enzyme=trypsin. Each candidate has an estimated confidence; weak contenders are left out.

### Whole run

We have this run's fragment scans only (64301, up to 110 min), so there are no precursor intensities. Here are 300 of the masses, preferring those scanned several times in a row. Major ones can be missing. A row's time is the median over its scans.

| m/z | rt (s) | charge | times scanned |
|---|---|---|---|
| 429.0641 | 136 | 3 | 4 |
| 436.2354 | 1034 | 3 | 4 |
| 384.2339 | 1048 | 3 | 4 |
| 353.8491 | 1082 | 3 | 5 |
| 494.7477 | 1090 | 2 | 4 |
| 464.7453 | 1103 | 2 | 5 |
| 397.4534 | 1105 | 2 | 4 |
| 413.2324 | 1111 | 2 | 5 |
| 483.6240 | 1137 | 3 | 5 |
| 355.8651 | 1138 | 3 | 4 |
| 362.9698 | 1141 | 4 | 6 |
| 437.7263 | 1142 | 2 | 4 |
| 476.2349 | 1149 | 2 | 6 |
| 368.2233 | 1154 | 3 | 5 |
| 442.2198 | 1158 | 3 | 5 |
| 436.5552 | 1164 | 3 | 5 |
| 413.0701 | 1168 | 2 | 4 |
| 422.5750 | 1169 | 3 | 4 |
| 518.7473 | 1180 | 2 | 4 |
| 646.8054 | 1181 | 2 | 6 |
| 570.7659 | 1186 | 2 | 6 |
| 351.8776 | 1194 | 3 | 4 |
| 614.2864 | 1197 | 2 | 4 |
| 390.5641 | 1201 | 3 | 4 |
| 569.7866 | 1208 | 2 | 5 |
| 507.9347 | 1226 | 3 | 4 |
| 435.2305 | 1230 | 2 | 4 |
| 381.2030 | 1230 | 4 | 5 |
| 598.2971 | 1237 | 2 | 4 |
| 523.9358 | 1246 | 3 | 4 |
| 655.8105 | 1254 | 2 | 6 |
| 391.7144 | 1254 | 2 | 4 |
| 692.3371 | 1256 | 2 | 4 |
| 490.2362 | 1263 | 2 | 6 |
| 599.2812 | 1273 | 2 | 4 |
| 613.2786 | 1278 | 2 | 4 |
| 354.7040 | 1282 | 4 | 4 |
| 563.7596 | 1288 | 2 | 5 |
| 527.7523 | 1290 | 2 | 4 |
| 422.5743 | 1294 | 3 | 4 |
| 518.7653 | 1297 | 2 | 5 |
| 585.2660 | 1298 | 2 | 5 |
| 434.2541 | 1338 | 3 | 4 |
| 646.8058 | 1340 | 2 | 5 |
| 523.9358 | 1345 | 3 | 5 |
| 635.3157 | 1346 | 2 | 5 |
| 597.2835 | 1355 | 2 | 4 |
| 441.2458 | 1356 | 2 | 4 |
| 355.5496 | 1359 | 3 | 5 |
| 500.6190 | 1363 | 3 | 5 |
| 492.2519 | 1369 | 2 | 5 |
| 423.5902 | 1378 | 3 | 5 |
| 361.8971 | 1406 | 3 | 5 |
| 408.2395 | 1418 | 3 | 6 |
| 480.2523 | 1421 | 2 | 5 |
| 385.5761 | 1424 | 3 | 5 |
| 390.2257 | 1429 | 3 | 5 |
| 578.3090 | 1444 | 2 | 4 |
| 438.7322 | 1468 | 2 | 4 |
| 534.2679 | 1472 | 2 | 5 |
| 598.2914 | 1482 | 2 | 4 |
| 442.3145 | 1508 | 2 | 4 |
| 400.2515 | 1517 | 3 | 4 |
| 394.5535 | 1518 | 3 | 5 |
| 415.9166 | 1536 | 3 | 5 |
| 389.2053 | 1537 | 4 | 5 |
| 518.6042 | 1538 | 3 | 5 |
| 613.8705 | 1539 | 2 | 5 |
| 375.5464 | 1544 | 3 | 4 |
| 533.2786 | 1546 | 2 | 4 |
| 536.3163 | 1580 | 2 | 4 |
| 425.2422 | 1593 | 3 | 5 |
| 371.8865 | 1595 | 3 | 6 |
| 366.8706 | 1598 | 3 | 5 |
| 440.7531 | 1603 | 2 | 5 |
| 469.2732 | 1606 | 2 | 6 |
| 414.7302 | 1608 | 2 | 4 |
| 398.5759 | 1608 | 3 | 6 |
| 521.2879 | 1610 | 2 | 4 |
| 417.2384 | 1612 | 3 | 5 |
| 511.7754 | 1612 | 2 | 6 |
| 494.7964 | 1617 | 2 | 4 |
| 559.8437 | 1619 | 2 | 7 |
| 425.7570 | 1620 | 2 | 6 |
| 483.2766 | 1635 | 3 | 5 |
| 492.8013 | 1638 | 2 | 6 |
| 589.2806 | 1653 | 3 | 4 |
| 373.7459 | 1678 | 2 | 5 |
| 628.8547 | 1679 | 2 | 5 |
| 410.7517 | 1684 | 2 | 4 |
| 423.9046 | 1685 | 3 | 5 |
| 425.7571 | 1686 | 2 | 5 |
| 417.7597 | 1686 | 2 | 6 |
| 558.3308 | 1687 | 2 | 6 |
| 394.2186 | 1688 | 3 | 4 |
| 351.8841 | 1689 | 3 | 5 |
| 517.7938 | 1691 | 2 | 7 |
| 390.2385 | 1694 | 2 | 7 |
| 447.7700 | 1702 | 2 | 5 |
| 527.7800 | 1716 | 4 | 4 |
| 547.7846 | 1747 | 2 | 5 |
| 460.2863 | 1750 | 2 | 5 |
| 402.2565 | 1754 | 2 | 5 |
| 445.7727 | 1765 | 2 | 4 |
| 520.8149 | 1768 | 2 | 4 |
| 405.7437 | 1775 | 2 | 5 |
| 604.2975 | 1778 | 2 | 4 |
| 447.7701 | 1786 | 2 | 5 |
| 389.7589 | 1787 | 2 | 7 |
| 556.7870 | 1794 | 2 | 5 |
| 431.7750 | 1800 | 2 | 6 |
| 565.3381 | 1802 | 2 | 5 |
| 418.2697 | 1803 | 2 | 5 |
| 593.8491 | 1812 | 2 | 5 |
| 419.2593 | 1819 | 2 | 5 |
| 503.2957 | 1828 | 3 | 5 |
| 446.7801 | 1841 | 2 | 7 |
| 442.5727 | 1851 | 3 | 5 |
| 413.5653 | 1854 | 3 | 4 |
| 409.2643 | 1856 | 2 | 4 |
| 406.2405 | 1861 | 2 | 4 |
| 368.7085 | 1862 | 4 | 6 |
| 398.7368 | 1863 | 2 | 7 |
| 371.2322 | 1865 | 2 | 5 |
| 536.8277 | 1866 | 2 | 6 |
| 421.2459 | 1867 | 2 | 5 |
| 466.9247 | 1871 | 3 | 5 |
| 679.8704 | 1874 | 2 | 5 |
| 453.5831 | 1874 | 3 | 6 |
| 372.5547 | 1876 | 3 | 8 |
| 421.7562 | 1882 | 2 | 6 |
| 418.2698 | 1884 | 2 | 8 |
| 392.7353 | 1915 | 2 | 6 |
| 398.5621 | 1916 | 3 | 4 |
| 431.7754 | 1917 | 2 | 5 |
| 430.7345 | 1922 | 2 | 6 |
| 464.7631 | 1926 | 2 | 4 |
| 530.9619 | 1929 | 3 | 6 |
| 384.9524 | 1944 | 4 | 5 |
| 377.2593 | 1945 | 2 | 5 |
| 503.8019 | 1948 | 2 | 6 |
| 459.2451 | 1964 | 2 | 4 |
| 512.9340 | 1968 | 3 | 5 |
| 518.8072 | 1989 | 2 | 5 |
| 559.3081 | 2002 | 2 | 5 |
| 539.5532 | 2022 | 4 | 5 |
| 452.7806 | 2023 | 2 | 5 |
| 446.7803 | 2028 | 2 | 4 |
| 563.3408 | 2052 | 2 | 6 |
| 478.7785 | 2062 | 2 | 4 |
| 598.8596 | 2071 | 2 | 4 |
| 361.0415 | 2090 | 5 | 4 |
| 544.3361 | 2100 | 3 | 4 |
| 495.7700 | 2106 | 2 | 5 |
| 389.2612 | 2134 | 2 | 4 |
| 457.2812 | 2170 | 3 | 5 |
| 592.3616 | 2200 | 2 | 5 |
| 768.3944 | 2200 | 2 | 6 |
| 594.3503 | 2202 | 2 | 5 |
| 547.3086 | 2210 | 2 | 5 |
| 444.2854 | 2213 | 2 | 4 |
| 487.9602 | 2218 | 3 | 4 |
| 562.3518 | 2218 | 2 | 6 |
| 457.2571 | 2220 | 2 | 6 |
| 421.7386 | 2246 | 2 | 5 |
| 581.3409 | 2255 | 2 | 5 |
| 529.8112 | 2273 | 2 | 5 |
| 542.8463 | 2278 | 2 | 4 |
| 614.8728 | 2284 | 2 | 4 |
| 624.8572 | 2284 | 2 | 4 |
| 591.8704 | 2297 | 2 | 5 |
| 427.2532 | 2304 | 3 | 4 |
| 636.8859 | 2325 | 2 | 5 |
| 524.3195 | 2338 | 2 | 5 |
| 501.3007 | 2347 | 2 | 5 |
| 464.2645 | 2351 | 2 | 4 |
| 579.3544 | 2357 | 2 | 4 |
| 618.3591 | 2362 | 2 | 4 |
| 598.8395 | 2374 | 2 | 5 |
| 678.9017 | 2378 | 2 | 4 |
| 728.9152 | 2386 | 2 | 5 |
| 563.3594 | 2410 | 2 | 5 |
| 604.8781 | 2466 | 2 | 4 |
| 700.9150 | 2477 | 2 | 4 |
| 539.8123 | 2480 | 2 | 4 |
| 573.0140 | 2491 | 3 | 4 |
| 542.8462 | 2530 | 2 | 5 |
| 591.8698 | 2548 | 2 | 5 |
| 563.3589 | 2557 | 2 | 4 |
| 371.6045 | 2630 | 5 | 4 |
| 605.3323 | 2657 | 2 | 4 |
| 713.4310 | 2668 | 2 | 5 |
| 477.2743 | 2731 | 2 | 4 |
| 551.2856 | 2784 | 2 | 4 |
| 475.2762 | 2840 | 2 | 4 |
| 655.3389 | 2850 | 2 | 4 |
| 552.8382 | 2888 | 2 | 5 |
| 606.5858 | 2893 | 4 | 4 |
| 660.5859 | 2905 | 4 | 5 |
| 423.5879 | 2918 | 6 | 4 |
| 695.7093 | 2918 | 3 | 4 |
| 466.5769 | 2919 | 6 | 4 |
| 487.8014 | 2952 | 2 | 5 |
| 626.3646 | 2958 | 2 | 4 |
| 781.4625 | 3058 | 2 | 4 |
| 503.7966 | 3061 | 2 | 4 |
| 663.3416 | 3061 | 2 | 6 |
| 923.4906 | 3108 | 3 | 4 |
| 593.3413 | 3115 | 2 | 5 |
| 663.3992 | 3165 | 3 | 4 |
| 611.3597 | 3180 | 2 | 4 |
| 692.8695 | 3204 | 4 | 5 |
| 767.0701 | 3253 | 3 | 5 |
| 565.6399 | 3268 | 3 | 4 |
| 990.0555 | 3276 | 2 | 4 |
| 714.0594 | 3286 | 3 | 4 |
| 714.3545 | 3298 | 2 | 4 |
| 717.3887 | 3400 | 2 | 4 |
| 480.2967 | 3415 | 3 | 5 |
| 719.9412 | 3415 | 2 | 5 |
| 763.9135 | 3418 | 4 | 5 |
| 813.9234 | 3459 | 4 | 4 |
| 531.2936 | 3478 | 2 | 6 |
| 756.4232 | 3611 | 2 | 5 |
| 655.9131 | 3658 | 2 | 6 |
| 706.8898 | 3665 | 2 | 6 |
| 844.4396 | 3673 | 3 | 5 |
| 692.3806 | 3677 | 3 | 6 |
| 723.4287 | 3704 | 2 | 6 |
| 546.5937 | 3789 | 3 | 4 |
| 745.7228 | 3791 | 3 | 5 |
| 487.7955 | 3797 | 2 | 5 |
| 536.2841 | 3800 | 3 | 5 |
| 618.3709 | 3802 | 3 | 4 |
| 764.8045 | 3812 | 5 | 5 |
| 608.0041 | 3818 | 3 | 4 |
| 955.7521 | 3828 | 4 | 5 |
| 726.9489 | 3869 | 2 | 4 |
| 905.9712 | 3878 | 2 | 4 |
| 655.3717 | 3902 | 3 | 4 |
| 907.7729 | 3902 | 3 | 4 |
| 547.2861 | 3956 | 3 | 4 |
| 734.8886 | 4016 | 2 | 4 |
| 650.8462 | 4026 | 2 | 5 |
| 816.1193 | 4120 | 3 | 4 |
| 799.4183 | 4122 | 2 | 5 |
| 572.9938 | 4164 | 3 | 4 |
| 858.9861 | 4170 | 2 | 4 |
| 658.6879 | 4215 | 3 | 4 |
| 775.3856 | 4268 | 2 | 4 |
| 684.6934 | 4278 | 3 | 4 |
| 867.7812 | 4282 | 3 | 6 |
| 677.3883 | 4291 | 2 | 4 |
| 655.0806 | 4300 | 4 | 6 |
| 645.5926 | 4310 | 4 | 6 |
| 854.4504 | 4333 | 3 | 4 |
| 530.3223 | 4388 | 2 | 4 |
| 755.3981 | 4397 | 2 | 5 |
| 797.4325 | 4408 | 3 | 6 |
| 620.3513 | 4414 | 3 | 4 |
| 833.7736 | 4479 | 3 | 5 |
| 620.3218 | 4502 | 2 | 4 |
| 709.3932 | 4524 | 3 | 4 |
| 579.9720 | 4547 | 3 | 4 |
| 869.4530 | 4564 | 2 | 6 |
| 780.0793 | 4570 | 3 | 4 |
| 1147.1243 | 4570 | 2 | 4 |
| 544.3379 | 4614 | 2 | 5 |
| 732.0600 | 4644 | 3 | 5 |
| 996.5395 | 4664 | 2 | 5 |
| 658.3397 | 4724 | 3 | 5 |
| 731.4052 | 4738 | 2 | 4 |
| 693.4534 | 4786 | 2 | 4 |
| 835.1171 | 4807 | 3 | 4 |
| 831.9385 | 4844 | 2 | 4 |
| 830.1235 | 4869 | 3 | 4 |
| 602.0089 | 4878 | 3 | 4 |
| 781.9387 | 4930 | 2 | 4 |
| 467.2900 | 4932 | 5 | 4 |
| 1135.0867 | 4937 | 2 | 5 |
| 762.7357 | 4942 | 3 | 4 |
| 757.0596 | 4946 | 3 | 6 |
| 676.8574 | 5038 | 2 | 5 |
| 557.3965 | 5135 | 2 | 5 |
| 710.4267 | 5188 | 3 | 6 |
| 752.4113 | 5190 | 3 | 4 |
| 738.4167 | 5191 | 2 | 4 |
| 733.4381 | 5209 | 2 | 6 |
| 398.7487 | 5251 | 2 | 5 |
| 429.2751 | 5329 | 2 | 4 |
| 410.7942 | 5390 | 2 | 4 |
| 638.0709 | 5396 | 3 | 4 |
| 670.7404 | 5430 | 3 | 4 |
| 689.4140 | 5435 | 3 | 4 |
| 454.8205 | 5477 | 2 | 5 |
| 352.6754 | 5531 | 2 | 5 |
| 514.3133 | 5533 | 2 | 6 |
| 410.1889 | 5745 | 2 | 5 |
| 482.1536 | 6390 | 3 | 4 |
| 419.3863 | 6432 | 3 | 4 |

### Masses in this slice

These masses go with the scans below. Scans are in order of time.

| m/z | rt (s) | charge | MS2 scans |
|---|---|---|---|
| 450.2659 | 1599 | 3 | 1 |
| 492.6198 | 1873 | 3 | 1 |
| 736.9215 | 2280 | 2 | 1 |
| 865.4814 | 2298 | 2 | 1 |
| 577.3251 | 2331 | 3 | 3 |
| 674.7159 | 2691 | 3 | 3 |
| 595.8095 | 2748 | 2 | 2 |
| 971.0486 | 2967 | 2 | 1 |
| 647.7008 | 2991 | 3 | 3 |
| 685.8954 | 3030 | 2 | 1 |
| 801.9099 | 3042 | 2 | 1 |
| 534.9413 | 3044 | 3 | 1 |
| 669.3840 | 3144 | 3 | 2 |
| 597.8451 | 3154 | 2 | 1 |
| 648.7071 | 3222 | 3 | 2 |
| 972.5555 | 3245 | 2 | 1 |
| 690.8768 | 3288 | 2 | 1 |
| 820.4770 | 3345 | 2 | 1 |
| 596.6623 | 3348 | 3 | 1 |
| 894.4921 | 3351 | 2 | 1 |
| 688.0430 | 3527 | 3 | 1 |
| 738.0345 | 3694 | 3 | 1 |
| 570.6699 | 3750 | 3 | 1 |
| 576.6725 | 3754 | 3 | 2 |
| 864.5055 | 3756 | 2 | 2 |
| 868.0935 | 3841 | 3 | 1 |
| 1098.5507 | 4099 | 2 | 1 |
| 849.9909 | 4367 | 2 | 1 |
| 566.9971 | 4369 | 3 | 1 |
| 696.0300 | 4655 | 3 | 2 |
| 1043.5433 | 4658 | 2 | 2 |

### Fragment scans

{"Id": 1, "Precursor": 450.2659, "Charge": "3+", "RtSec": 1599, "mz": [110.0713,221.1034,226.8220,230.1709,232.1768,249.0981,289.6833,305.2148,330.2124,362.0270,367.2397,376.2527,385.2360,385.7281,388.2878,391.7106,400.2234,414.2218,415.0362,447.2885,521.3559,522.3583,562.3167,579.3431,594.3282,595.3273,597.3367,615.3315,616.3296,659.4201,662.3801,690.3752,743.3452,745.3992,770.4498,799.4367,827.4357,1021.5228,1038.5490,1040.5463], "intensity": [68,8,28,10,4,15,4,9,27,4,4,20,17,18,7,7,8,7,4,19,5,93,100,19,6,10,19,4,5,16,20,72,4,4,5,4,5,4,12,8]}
Marked peaks: y2 522.3583, y3 659.4201, y3++ 330.2124, b1 376.2527, b2 447.2885, b3 562.3167, b4 690.3752, b5 827.4357, b5++ 414.2218, y4-NH3 770.4498, y4-NH3++ 385.7281, a4 662.3801, a5 799.4367, immonium H 110.0713, tag ion 305.2148
Best match: [+304.2071]-AADQHAK[+304.2071]
P(correct): 95%

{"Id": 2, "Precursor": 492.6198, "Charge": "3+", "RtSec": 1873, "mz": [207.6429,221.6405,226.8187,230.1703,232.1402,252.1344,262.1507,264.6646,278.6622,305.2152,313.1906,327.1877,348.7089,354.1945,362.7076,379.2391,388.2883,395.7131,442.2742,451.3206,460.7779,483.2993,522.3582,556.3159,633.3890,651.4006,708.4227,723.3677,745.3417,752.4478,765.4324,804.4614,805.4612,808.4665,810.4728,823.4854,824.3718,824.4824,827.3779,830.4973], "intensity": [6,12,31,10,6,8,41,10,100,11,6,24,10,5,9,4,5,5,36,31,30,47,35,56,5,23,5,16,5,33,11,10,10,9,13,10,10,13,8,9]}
Marked peaks: y1 451.3206, y2 522.3582, y3 651.4006, y4 752.4478, y5 823.4854, y6++ 460.7779, b1 442.2742, b1++ 221.6405, b2 556.3159, b2++ 278.6622, b3++ 327.1877, b4++ 362.7076, y3-H2O 633.3890, b4-NH3++ 354.1945, tag ion 305.2152
Best match: [+304.2071]-HNPATQ[+0.9840]AK[+304.2071]
P(correct): 99%

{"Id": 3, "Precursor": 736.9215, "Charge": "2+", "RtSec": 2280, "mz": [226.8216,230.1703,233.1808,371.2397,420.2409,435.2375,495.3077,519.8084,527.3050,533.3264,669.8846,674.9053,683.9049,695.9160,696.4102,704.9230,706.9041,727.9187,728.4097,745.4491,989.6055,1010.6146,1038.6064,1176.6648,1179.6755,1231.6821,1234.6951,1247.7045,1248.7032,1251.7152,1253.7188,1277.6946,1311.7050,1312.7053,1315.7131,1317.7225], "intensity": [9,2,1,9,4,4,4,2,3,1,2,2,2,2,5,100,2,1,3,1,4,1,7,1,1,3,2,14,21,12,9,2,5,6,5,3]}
Marked peaks: y3 435.2375, y6++ 527.3050, b1 420.2409, b4 1038.6064, b4++ 519.8084, y3-CH4SO 371.2397, y6-CH4SO 989.6055, y6-CH4SO++ 495.3077, a4 1010.6146, precursor-CH4SO++ 704.9230, precursor-H2O++ 727.9187, precursor-NH3++ 728.4097
Best match: [+304.2071]-DK[+304.2071]ADM[+15.9949]LR
P(correct): 85%

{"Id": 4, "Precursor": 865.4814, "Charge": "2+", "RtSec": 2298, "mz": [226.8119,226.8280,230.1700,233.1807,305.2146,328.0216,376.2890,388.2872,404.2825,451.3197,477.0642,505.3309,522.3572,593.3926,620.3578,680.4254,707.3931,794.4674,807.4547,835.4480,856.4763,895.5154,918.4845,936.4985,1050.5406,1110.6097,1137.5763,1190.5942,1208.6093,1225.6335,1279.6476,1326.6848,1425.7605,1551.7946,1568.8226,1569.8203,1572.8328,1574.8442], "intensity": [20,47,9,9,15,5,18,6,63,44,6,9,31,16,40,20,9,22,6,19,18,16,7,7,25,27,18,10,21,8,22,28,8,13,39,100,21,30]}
Marked peaks: y1 451.3197, y2 522.3572, y3 593.3926, y4 680.4254, y5 794.4674, y6 895.5154, y8 1110.6097, y9 1225.6335, y10 1326.6848, b1 404.2825, b2 505.3309, b3 620.3578, b4 707.3931, b5 835.4480, b6 936.4985, b7 1050.5406, b8 1137.5763, b9 1208.6093, b10 1279.6476, b6-H2O 918.4845, b9-H2O 1190.5942, a1 376.2890, a5 807.4547, precursor-H2O++ 856.4763, tag ion 305.2146
Best match: [+304.2071]-VTDSQTNSAAK[+304.2071]
P(correct): 99%

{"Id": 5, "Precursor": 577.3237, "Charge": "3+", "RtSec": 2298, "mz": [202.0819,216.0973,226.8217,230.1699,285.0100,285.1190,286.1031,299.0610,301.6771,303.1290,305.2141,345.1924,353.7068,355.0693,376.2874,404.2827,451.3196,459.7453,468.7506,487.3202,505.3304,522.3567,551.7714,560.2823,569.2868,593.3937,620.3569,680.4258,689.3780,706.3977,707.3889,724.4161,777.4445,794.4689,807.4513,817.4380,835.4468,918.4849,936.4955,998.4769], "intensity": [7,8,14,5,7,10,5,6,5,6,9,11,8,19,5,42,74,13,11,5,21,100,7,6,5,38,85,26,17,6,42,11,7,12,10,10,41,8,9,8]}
Same neutral mass as scan 4, at another charge and at about the same time. Shared peaks include that scan's b4, b5, b6, y1, y2, y3, y4 and y5.
Marked peaks: y1 451.3196, y2 522.3567, y3 593.3937, y4 680.4258, y5 794.4689, b1 404.2827, b2 505.3304, b3 620.3569, b4 707.3889, b5 835.4468, b6 936.4955, y5-NH3 777.4445, b2-H2O 487.3202, b4-H2O 689.3780, b5-H2O 817.4380, b6-H2O 918.4849, a1 376.2874, a5 807.4513, int NS 202.0819, int SQ 216.0973, int TNS-H2O 285.1190, int TNS 303.1290, tag ion 305.2141
Best match: [+304.2071]-VTDSQTNSAAK[+304.2071]
P(correct): 99%

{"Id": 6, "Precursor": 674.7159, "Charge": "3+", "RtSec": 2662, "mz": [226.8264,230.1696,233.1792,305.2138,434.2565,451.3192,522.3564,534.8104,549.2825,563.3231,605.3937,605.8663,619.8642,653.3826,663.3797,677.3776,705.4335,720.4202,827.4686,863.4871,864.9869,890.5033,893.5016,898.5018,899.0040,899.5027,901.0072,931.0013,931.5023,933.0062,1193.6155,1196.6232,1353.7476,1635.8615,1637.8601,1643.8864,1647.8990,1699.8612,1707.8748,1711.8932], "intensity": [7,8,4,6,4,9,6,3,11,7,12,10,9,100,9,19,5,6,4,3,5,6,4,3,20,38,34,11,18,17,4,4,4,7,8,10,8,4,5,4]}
Marked peaks: y1 451.3192, y2 522.3564, b1 434.2565, b2 549.2825, b4++ 534.8104, b5++ 563.3231, b6++ 619.8642, b7 1353.7476, b7++ 677.3776, y3-CH4SO 605.3937, y4-CH4SO 720.4202, precursor-CH4SO+++ 653.3826, tag ion 305.2138
Best match: [+304.2071]-EDK[+304.2071]SGIDM[+15.9949]AK[+304.2071]
P(correct): 99%

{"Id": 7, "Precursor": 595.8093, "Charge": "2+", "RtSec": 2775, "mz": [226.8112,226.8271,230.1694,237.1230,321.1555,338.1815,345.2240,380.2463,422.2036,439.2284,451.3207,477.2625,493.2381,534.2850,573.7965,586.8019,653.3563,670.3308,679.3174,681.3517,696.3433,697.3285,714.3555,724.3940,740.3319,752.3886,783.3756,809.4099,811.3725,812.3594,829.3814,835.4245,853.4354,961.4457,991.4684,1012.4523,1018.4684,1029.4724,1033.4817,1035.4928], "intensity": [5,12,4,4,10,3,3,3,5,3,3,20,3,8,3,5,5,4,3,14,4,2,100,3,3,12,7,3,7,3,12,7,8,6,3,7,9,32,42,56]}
Marked peaks: y2 338.1815, y3 439.2284, y6 714.3555, y7 829.3814, b2 477.2625, b3 534.2850, b4 681.3517, b5 752.3886, b6 853.4354, y2-NH3 321.1555, y3-NH3 422.2036, y4-NH3 493.2381, y6-H2O 696.3433, y6-NH3 697.3285, y7-H2O 811.3725, y7-NH3 812.3594, b6-H2O 835.4245, a4 653.3563, a5 724.3940, precursor-H2O++ 586.8019
Best match: [+304.2071]-GN[+0.9840]GFATYR
P(correct): 99%

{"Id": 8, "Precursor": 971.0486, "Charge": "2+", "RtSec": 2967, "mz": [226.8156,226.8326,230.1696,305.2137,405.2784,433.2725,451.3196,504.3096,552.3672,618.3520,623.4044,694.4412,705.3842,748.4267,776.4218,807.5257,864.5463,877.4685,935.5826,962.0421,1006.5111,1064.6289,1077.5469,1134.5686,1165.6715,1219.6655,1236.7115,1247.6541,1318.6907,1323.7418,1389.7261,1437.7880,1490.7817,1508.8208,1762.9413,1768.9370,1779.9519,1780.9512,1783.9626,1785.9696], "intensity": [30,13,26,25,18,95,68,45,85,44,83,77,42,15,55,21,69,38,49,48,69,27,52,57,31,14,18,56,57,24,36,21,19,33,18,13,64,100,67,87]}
Marked peaks: y1 451.3196, y2 552.3672, y3 623.4044, y4 694.4412, y5 807.5257, y6 864.5463, y7 935.5826, y8 1064.6289, y9 1165.6715, y10 1236.7115, y11 1323.7418, y12 1437.7880, y13 1508.8208, b1 433.2725, b2 504.3096, b3 618.3520, b4 705.3842, b5 776.4218, b6 877.4685, b7 1006.5111, b8 1077.5469, b9 1134.5686, b10 1247.6541, b11 1318.6907, b12 1389.7261, b13 1490.7817, a1 405.2784, a5 748.4267, a10 1219.6655, precursor-H2O++ 962.0421, tag ion 305.2137
Best match: [+304.2071]-QANSATEAGLAATK[+304.2071]
P(correct): 99%

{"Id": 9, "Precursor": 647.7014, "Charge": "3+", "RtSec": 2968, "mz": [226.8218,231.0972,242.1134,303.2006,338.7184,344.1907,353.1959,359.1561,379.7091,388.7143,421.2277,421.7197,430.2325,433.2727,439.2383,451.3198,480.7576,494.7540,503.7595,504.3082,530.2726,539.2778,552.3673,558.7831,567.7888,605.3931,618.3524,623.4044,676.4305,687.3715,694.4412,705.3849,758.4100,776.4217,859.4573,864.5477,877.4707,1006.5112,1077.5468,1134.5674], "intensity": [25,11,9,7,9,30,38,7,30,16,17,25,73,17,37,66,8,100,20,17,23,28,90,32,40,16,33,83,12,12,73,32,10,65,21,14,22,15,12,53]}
The same neutral mass as scan 8, at another charge and at about the same time. Shared peaks include scan 8's b7, b8, b9, y1, y2, y3, y4 and y6.
Marked peaks: y1 451.3198, y2 552.3673, y3 623.4044, y4 694.4412, y6 864.5477, b1 433.2727, b2 504.3082, b3 618.3524, b4 705.3849, b5 776.4217, b6 877.4707, b7 1006.5112, b8 1077.5468, b9 1134.5674, y3-H2O 605.3931, y3-H2O++ 303.2006, y4-H2O 676.4305, y4-H2O++ 338.7184, b4-H2O 687.3715, b5-H2O 758.4100, b6-H2O 859.4573, int TE 231.0972, int TEAG 359.1561
Best match: [+304.2071]-QANSATEAGLAATK[+304.2071]
P(correct): 99%

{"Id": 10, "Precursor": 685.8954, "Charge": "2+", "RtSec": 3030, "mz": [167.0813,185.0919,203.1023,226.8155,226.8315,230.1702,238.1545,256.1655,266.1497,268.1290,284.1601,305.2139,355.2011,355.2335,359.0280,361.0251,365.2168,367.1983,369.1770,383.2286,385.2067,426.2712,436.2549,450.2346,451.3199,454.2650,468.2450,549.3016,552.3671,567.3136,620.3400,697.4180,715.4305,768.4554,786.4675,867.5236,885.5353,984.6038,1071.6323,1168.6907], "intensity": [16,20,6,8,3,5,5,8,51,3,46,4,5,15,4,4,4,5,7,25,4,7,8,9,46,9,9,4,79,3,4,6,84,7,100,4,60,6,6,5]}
Marked peaks: y1 451.3199, y2 552.3671, y3 715.4305, y4 786.4675, y5 885.5353, y6 984.6038, y7 1071.6323, y8 1168.6907, b2 203.1023, y3-H2O 697.4180, y4-H2O 768.4554, y5-H2O 867.5236, b2-H2O 185.0919, b4-H2O 369.1770, b5-H2O 468.2450, b6-H2O 567.3136, int PSV-H2O 266.1497, int PSV 284.1601, int PSVV 383.2286, int TPSV 385.2067, int PSVVA 454.2650, tag ion 305.2139
Best match: TTPSVVAYTK[+304.2071]
P(correct): 99%

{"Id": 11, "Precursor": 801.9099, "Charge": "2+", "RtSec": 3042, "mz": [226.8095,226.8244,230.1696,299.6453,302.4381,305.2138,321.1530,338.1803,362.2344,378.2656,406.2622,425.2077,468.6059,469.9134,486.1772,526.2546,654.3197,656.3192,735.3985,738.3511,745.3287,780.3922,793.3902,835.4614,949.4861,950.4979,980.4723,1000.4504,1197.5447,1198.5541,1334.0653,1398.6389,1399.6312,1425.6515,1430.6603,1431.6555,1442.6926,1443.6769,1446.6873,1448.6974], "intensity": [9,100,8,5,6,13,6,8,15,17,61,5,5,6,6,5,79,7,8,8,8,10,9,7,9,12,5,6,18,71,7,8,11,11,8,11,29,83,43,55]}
Marked peaks: y2 338.1803, y3 425.2077, y4 526.2546, y6 654.3197, y11 1197.5447, b1 406.2622, b4 735.3985, b6 949.4861, y2-NH3 321.1530, a1 378.2656, precursor-NH3++ 793.3902, tag ion 305.2138
Best match: [+304.2071]-TPTMVDAGTSYR
P(correct): 85%

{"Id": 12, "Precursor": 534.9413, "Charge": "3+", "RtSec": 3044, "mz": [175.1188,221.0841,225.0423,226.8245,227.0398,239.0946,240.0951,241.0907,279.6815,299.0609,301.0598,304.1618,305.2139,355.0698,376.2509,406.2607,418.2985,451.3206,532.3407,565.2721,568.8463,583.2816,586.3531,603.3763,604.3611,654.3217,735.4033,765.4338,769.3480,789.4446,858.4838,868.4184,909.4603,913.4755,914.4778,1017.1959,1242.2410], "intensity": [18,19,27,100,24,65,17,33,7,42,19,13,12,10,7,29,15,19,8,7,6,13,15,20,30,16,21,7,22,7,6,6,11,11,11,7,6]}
Same neutral mass as scan 11, in a different charge state and at about the same time. Shared peaks include scan 11's b1, b4 and y6.
Marked peaks: y1 175.1188, y5 583.2816, y6 654.3217, y7 769.3480, y8 868.4184, b1 406.2607, b3 604.3611, b4 735.4033, y5-H2O 565.2721, b3-H2O 586.3531, tag ion 305.2139
Best match: [+304.2071]-TPTMVDAGTSYR
P(correct): 98%

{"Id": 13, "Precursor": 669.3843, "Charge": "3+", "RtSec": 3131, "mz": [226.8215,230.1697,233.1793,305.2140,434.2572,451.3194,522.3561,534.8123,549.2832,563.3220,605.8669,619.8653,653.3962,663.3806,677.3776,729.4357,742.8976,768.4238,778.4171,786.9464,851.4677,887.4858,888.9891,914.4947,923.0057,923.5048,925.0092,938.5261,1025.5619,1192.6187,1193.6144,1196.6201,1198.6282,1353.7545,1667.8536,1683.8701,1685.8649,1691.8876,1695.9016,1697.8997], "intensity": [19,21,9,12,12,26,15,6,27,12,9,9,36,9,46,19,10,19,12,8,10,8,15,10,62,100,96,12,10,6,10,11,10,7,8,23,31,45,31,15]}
Against scan 6, the neutral mass is about 15.99 Da lighter. Recurring here: scan 6's b2, b4++, b5++, b6++, b7, b7++, y1 and y2.
Marked peaks: y1 451.3194, y2 522.3561, y3 653.3962, y4 768.4238, y6 938.5261, y7 1025.5619, y8++ 729.4357, y9++ 786.9464, b1 434.2572, b2 549.2832, b4++ 534.8123, b5++ 563.3220, b6++ 619.8653, b7 1353.7545, b7++ 677.3776, b8++ 742.8976, b9++ 778.4171, precursor-H2O+++ 663.3806, tag ion 305.2140
Best match: [+304.2071]-EDK[+304.2071]SGIDMAK[+304.2071]
P(correct): 99%

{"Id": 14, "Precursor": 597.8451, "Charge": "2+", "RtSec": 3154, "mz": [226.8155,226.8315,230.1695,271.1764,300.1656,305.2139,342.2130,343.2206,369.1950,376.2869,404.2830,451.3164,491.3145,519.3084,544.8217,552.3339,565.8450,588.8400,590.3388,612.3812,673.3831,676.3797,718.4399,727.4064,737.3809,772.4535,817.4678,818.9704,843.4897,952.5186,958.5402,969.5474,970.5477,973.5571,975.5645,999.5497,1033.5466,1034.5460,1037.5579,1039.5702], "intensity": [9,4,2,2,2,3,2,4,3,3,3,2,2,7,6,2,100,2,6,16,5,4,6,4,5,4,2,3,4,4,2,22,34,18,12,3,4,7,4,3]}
Marked peaks: y6 676.3797, b1 404.2830, b2 519.3084, b4 737.3809, y2-NH3 271.1764, y3-NH3 342.2130, y6-CH4SO 612.3812, y7-CH4SO 727.4064, b4-CH4SO 673.3831, b5-CH4SO 772.4535, b6-CH4SO 843.4897, a1 376.2869, a2 491.3145, precursor-CH4SO++ 565.8450, precursor-H2O++ 588.8400, tag ion 305.2139
Best match: [+304.2071]-VDAM[+15.9949]VALR
P(correct): 90%

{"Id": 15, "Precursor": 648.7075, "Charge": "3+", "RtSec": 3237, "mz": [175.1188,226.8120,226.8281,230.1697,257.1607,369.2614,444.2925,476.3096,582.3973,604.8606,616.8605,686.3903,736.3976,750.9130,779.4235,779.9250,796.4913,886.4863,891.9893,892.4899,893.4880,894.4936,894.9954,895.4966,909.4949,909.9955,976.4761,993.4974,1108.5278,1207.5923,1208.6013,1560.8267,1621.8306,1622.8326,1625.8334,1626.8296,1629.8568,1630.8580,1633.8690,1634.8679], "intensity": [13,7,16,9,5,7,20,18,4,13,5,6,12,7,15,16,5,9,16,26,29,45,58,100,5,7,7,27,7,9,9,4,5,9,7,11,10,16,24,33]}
Marked peaks: y1 175.1188, y4 444.2925, y6 736.3976, y8 993.4974, y9 1108.5278, y10 1207.5923, b1++ 369.2614, b3++ 476.3096, b5++ 604.8606, b6++ 686.3903, b7++ 750.9130, b8++ 779.4235, y2-NH3 257.1607, y8-NH3 976.4761, b8++ isotope 779.9250, y10 isotope 1208.6013
Best match: [+304.2071]-K[+304.2071]VDQEYEGIVR
P(correct): 99%

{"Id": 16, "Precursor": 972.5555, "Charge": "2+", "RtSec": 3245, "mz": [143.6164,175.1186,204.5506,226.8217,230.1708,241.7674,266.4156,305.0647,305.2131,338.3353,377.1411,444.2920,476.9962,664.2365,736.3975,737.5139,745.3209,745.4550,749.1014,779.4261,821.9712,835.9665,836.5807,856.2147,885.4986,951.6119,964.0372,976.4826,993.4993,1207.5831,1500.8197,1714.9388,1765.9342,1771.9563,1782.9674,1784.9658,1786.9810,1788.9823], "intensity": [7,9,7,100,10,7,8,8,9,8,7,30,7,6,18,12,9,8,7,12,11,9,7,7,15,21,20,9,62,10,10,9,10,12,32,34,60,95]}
Same neutral mass as scan 15, in a different charge state and at about the same time. Shared peaks include that scan's b8++, y1, y4, y6, y8 and y10.
Marked peaks: y1 175.1186, y4 444.2920, y6 736.3975, y8 993.4993, y10 1207.5831, b1 737.5139, b2 836.5807, b3 951.6119, b7 1500.8197, b8++ 779.4261, b9++ 835.9665, b10++ 885.4986, y8-NH3 976.4826, precursor-NH3++ 964.0372, tag ion 305.2131
Best match: [+304.2071]-K[+304.2071]VDQEYEGIVR
P(correct): 99%

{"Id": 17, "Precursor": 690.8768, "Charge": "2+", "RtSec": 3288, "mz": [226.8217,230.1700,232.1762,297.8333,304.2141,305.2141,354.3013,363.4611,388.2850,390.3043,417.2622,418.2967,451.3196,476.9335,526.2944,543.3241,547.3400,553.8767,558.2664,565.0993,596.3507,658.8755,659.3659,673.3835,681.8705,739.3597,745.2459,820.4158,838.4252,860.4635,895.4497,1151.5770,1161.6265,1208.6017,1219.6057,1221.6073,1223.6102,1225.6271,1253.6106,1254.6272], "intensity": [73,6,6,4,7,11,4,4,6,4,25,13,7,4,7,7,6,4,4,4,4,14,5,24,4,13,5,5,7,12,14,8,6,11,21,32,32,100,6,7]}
Marked peaks: y5 543.3241, y8 860.4635, b4 739.3597, b5 838.4252, b6 895.4497, y5-NH3 526.2944, b5-H2O 820.4158, precursor-H2O++ 681.8705, tag ion 305.2141
Best match: [+304.2071]-SESMVGPLTR
P(correct): 80%

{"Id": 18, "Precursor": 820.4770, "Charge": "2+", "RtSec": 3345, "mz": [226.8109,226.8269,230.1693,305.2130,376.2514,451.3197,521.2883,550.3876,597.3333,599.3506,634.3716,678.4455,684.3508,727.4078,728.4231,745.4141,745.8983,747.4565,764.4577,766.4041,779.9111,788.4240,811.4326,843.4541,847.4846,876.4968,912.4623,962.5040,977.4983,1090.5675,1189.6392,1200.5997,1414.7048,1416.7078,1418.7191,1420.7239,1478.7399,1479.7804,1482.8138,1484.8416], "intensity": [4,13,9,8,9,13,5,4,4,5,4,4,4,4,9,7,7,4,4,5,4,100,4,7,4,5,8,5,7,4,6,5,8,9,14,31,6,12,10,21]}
Marked peaks: y1 451.3197, y4 764.4577, b2 521.2883, b3 634.3716, b4 747.4565, b5 876.4968, b8 1189.6392, tag ion 305.2130
Best match: [+304.2071]-SELLEANQK[+304.2071]
P(correct): 90%

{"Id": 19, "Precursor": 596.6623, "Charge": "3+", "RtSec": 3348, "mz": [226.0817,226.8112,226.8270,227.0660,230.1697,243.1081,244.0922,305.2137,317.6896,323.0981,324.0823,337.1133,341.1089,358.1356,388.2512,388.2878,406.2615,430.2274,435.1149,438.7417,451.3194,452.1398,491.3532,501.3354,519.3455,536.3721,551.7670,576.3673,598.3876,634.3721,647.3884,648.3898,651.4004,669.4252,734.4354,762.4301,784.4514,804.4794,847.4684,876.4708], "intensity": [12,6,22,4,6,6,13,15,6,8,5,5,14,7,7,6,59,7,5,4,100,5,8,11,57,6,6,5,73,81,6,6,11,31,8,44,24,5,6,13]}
Marked peaks: y1 451.3194, y2 598.3876, y3 669.4252, y4 784.4514, b1 406.2615, b2 519.3455, b3 634.3721, b4 762.4301, b5 876.4708, b2-H2O 501.3354, a2 491.3532, a4 734.4354, int QN 243.1081, int DQ 244.0922, int DQN 358.1356, tag ion 305.2137
Best match: [+304.2071]-TLDQNQDAFK[+304.2071]
P(correct): 99%

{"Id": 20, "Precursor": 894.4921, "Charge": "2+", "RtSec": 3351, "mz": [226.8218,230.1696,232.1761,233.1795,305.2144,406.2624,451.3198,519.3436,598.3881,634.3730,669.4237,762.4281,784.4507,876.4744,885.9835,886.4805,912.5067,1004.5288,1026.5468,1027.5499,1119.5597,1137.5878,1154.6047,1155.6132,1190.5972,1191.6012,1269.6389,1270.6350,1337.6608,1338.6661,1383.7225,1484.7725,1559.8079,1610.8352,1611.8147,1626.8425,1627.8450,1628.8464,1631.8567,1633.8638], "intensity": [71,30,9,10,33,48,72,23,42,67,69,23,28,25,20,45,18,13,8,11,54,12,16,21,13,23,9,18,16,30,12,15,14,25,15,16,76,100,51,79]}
Same neutral mass as scan 19, in a different charge state and at about the same time. The peaks in common include that scan's b2, b3, b4, b5, y1, y2, y3 and y4.
Marked peaks: y1 451.3198, y2 598.3881, y3 669.4237, y4 784.4507, y5 912.5067, y6 1026.5468, y7 1154.6047, y8 1269.6389, b1 406.2624, b2 519.3436, b3 634.3730, b4 762.4281, b5 876.4744, b6 1004.5288, b7 1119.5597, b8 1190.5972, b9 1337.6608, y7-NH3 1137.5878, precursor-NH3++ 885.9835, tag ion 305.2144, y7 isotope 1155.6132
Best match: [+304.2071]-TLDQNQDAFK[+304.2071]
P(correct): 99%

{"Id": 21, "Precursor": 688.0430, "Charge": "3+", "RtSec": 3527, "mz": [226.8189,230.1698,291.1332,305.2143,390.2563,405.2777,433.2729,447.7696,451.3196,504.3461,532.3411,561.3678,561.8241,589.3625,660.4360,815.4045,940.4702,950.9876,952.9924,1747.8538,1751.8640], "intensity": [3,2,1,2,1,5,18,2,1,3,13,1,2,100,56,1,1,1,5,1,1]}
Marked peaks: y1 451.3196, y4++ 390.2563, y5++ 447.7696, y7++ 561.8241, b6 940.4702, tag ion 305.2143
Best match: [+304.2071]-SQFASDLDDATRK[+304.2071]
P(correct): 75%

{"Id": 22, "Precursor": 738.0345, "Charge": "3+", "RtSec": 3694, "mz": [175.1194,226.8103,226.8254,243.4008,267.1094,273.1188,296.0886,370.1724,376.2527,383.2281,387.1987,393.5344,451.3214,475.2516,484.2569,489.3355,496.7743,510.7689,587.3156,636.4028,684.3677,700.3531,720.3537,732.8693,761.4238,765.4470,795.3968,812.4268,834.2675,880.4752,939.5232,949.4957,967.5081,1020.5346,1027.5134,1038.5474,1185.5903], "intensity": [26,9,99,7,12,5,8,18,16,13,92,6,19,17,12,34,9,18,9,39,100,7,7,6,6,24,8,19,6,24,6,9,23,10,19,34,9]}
Marked peaks: y1 175.1194, y3 387.1987, y5 587.3156, y6 684.3677, y7 812.4268, y9 1027.5134, b1 376.2527, b2 489.3355, b3 636.4028, b4 765.4470, b5 880.4752, b6 967.5081, b7 1038.5474, b8 1185.5903, y2-NH3 273.1188, y3-NH3 370.1724, y7-NH3 795.3968, b6-H2O 949.4957, b7-H2O 1020.5346
Best match: [+304.2071]-ALFEDSAM[+15.9949]SQQPTVPDR
P(correct): 99%

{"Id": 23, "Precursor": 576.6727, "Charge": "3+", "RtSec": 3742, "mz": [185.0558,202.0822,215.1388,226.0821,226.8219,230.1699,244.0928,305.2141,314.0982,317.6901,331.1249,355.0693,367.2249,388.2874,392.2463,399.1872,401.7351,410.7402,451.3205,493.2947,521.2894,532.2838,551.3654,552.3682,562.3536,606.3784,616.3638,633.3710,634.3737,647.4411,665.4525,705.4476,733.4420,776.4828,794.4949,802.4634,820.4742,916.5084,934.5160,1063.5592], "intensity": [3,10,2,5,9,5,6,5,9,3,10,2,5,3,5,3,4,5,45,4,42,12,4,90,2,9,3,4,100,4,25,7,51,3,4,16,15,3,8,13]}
Marked peaks: y1 451.3205, y2 552.3682, y3 665.4525, y4 794.4949, b1 392.2463, b2 521.2894, b3 634.3737, b4 733.4420, b5 820.4742, b6 934.5160, b7 1063.5592, y3-H2O 647.4411, y4-H2O 776.4828, b3-H2O 616.3638, b5-H2O 802.4634, b6-H2O 916.5084, a2 493.2947, a3 606.3784, a4 705.4476, int SN 202.0822, int LT 215.1388, int NE-H2O 226.0821, int NE 244.0928, int SNE 331.1249, tag ion 305.2141
Best match: [+304.2071]-SELVSNELTK[+304.2071]
P(correct): 99%

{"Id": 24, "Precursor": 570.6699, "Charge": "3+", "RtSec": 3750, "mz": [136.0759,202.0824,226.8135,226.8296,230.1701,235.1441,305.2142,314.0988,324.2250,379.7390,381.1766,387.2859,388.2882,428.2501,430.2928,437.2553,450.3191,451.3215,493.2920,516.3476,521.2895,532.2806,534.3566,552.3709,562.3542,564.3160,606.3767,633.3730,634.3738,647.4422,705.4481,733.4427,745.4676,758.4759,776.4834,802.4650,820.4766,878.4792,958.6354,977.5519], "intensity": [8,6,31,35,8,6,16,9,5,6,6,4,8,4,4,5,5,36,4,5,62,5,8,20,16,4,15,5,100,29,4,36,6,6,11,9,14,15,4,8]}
Against scan 23, this peptide measures about 18.01 Da lighter. Shared peaks include scan 23's b2, b3, b4, b5 and y1. Shifted by that mass: that scan's y2 to 534.3566, y3 to 647.4422, y4 to 776.4834.
Marked peaks: y1 451.3215, y2 534.3566, y3 647.4422, y3++ 324.2250, y4 776.4834, y6 977.5519, b2 521.2895, b3 634.3738, b4 733.4427, b5 820.4766, y2-H2O 516.3476, y4-H2O 758.4759, y4-H2O++ 379.7390, y5-NH3++ 437.2553, b5-H2O 802.4650, a2 493.2920, a3 606.3767, a4 705.4481, int SN 202.0824, tag ion 305.2142
Best match: [+304.2071]-SELVSNELT[-18.0106]K[+304.2071]
P(correct): 85%

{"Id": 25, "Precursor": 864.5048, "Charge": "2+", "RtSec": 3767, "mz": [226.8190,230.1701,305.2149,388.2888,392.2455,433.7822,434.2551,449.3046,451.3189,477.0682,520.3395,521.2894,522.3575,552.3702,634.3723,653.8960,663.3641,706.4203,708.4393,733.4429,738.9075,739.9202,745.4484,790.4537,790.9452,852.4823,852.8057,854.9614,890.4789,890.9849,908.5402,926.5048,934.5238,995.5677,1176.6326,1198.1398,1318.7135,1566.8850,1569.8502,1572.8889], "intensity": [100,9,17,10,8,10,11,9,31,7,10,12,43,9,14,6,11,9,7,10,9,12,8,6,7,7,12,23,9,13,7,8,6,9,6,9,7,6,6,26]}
The same neutral mass as scan 23, in a different charge state and at about the same time. The peaks in common include that scan's b1, b2, b3, b4, b6, y1 and y2.
Marked peaks: y1 451.3189, y2 552.3702, y5 908.5402, y6 995.5677, b1 392.2455, b2 521.2894, b3 634.3723, b4 733.4429, b6 934.5238, b8 1176.6326, tag ion 305.2149
Best match: [+304.2071]-SELVSNELTK[+304.2071]
P(correct): 99%

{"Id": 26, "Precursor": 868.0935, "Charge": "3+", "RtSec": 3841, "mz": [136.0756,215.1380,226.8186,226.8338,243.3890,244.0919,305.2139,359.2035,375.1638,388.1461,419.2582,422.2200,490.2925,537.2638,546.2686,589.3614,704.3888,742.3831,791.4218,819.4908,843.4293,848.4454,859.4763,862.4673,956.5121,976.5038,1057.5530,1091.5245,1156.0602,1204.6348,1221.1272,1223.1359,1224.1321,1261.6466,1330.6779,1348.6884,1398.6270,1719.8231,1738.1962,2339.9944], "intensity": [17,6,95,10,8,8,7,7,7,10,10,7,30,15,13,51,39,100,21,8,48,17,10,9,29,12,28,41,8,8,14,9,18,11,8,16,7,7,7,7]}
Marked peaks: y3 359.2035, y7 742.3831, y8 843.4293, y8++ 422.2200, y9 956.5121, y10 1057.5530, y11 1204.6348, y12 1261.6466, y13 1348.6884, b1 419.2582, b2 490.2925, b3 589.3614, b4 704.3888, b5 791.4218, b6 848.4454, b7 976.5038, b8 1091.5245, b11 1398.6270, y13-H2O 1330.6779, int TL 215.1380, int QD 244.0919, int DSGQ 388.1461, immonium Y 136.0756, tag ion 305.2139
Best match: [+304.2071]-NAVDSGQDYSGFTLTPSAQSPR
P(correct): 99%

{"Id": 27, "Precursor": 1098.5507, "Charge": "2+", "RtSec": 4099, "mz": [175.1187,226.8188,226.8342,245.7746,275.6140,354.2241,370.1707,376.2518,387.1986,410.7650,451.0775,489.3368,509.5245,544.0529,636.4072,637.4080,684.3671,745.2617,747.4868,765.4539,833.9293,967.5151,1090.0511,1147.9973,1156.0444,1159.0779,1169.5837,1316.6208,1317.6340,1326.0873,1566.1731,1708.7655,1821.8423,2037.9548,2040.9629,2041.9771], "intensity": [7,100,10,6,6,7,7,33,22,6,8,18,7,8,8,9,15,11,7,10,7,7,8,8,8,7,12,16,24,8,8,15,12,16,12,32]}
Compared with scan 22, the neutral mass is about 15.99 Da lighter. Recurring here: scan 22's b1, b2, b3, b4, b6, y1, y3 and y6. Moved by the same mass: scan 22's b8 to 1169.5837.
Marked peaks: y1 175.1187, y3 387.1986, y6 684.3671, y12 1316.6208, b1 376.2518, b2 489.3368, b3 636.4072, b4 765.4539, b6 967.5151, b8 1169.5837, y3-NH3 370.1707, precursor-NH3++ 1090.0511, y12 isotope 1317.6340
Best match: [+304.2071]-ALFEDSAMSQQPTVPDR
P(correct): 99%

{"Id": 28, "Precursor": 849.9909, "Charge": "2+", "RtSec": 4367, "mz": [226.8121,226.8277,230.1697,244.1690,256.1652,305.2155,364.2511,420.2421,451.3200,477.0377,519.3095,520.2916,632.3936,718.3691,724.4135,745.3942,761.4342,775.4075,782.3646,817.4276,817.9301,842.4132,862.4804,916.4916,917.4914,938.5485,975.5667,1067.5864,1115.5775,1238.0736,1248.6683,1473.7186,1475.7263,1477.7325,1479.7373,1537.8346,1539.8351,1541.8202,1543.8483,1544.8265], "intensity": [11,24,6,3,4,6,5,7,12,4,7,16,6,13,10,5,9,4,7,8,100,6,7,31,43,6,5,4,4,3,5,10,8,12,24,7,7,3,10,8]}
Marked peaks: y1 451.3200, y4 724.4135, y6 938.5485, y7 1067.5864, b1 420.2421, b2 519.3095, b3 632.3936, b4 761.4342, b5 862.4804, b6 975.5667, b9 1248.6683, tag ion 305.2155
Best match: [+304.2071]-DVLETLGTDK[+304.2071]
P(correct): 99%

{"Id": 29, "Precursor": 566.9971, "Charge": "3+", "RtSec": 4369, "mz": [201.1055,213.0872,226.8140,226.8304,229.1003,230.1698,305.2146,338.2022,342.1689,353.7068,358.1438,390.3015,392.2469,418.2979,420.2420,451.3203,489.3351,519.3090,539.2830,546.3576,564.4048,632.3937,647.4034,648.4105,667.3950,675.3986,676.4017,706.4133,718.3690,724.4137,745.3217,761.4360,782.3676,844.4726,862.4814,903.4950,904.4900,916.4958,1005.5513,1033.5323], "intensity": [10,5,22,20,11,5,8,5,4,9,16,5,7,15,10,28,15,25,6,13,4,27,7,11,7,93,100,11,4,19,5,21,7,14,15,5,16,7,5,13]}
The same neutral mass as scan 28, in a different charge state and at about the same time. The peaks in common include that scan's b1, b2, b3, b4, b5, y1 and y4.
Marked peaks: y1 451.3203, y3 667.3950, y4 724.4137, b1 420.2420, b2 519.3090, b3 632.3937, b4 761.4360, b5 862.4814, y4-H2O++ 353.7068, b5-H2O 844.4726, a1 392.2469, tag ion 305.2146
Best match: [+304.2071]-DVLETLGTDK[+304.2071]
P(correct): 99%

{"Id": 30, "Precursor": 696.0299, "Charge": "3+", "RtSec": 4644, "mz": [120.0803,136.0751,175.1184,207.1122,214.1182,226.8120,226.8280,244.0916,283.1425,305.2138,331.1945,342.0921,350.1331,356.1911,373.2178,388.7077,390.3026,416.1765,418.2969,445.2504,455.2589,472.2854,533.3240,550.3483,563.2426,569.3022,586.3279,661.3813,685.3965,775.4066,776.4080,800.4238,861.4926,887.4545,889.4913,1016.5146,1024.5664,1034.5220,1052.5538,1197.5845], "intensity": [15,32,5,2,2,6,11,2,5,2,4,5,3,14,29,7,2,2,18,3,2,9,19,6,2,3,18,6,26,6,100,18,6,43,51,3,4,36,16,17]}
Marked peaks: y1 175.1184, y3 373.2178, y4 472.2854, y5 586.3279, y6 685.3965, y7 800.4238, y8 887.4545, y9 1034.5220, y10 1197.5845, b1 418.2969, b2 533.3240, b3 661.3813, b4 776.4080, b5 889.4913, b6 1052.5538, y3-NH3 356.1911, y4-NH3 455.2589, y5-NH3 569.3022, y9-H2O 1016.5146, a1 390.3026, a5 861.4926, int VN 214.1182, int DQ 244.0916, int FSD 350.1331, int SDVN 416.1765, immonium F 120.0803, immonium Y 136.0751, tag ion 305.2138
Best match: [+304.2071]-LDQDLYFSDVNVPTR
P(correct): 99%

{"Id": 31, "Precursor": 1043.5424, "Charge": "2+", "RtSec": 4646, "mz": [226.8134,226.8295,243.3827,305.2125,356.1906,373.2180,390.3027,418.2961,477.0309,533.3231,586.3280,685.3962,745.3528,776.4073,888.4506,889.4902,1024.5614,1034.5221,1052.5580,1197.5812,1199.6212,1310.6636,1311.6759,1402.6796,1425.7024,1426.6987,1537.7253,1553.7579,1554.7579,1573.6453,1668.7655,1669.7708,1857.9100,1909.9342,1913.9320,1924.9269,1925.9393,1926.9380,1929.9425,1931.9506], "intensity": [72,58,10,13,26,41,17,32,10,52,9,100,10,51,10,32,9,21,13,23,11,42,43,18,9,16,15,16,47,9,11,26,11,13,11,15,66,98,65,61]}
Same neutral mass as scan 30, in a different charge state and at about the same time. Shared peaks include scan 30's b4, b5, b6, y3, y5, y6, y9 and y10.
Marked peaks: y3 373.2180, y5 586.3280, y6 685.3962, y9 1034.5221, y10 1197.5812, y11 1310.6636, y12 1425.7024, y13 1553.7579, y14 1668.7655, b1 418.2961, b2 533.3231, b4 776.4073, b5 889.4902, b6 1052.5580, b7 1199.6212, y3-NH3 356.1906, a1 390.3027, a6 1024.5614, tag ion 305.2125, y11 isotope 1311.6759
Best match: [+304.2071]-LDQDLYFSDVNVPTR
P(correct): 99%

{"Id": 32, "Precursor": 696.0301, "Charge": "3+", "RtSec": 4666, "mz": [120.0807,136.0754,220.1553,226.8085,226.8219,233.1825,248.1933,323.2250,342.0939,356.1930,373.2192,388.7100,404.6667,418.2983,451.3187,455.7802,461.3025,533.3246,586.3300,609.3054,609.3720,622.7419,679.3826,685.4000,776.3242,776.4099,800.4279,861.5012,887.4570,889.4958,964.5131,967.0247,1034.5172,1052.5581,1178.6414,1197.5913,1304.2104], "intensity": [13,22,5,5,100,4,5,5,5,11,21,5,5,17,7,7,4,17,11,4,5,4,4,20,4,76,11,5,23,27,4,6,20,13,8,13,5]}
The same precursor as scan 30 and at about the same time. Recurring here: scan 30's b6, y3, y5, y6, y7, y8, y9 and y10.
Marked peaks: y3 373.2192, y5 586.3300, y6 685.4000, y7 800.4279, y8 887.4570, y9 1034.5172, y10 1197.5913, b1 418.2983, b2 533.3246, b4 776.4099, b5 889.4958, b6 1052.5581, y3-NH3 356.1930, a5 861.5012, immonium F 120.0807, immonium Y 136.0754
Best match: [+304.2071]-LDQDLYFSDVNVPTR
P(correct): 99%

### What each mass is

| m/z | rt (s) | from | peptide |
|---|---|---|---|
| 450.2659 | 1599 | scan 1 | [+304.2071]-AADQHAK[+304.2071] |
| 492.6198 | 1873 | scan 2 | [+304.2071]-HNPATQ[+0.9840]AK[+304.2071] |
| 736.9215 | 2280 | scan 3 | [+304.2071]-DK[+304.2071]ADM[+15.9949]LR |
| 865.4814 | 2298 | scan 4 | [+304.2071]-VTDSQTNSAAK[+304.2071] |
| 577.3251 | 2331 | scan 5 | [+304.2071]-VTDSQTNSAAK[+304.2071] |
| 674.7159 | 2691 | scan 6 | [+304.2071]-EDK[+304.2071]SGIDM[+15.9949]AK[+304.2071] |
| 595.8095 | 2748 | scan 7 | [+304.2071]-GN[+0.9840]GFATYR |
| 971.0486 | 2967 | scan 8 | [+304.2071]-QANSATEAGLAATK[+304.2071] |
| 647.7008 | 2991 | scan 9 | [+304.2071]-QANSATEAGLAATK[+304.2071] |
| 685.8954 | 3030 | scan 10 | TTPSVVAYTK[+304.2071] |
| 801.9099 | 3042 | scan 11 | [+304.2071]-TPTMVDAGTSYR |
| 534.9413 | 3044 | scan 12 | [+304.2071]-TPTMVDAGTSYR |
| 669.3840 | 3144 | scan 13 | [+304.2071]-EDK[+304.2071]SGIDMAK[+304.2071] |
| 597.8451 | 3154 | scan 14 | [+304.2071]-VDAM[+15.9949]VALR |
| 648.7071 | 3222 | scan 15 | [+304.2071]-K[+304.2071]VDQEYEGIVR |
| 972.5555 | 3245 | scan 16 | [+304.2071]-K[+304.2071]VDQEYEGIVR |
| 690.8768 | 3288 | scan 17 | [+304.2071]-SESMVGPLTR (uncertain) |
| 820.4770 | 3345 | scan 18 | [+304.2071]-SELLEANQK[+304.2071] |
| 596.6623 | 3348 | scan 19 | [+304.2071]-TLDQNQDAFK[+304.2071] |
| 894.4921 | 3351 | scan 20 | [+304.2071]-TLDQNQDAFK[+304.2071] |
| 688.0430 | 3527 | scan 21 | [+304.2071]-SQFASDLDDATRK[+304.2071] (uncertain) |
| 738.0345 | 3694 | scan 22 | [+304.2071]-ALFEDSAM[+15.9949]SQQPTVPDR |
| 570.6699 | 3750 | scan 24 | [+304.2071]-SELVSNELT[-18.0106]K[+304.2071] |
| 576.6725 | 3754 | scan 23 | [+304.2071]-SELVSNELTK[+304.2071] |
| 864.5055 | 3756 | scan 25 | [+304.2071]-SELVSNELTK[+304.2071] |
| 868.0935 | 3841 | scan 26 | [+304.2071]-NAVDSGQDYSGFTLTPSAQSPR |
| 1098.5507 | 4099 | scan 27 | [+304.2071]-ALFEDSAMSQQPTVPDR |
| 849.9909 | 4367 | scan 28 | [+304.2071]-DVLETLGTDK[+304.2071] |
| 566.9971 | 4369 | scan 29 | [+304.2071]-DVLETLGTDK[+304.2071] |
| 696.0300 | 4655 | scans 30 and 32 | [+304.2071]-LDQDLYFSDVNVPTR |
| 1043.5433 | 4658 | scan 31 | [+304.2071]-LDQDLYFSDVNVPTR |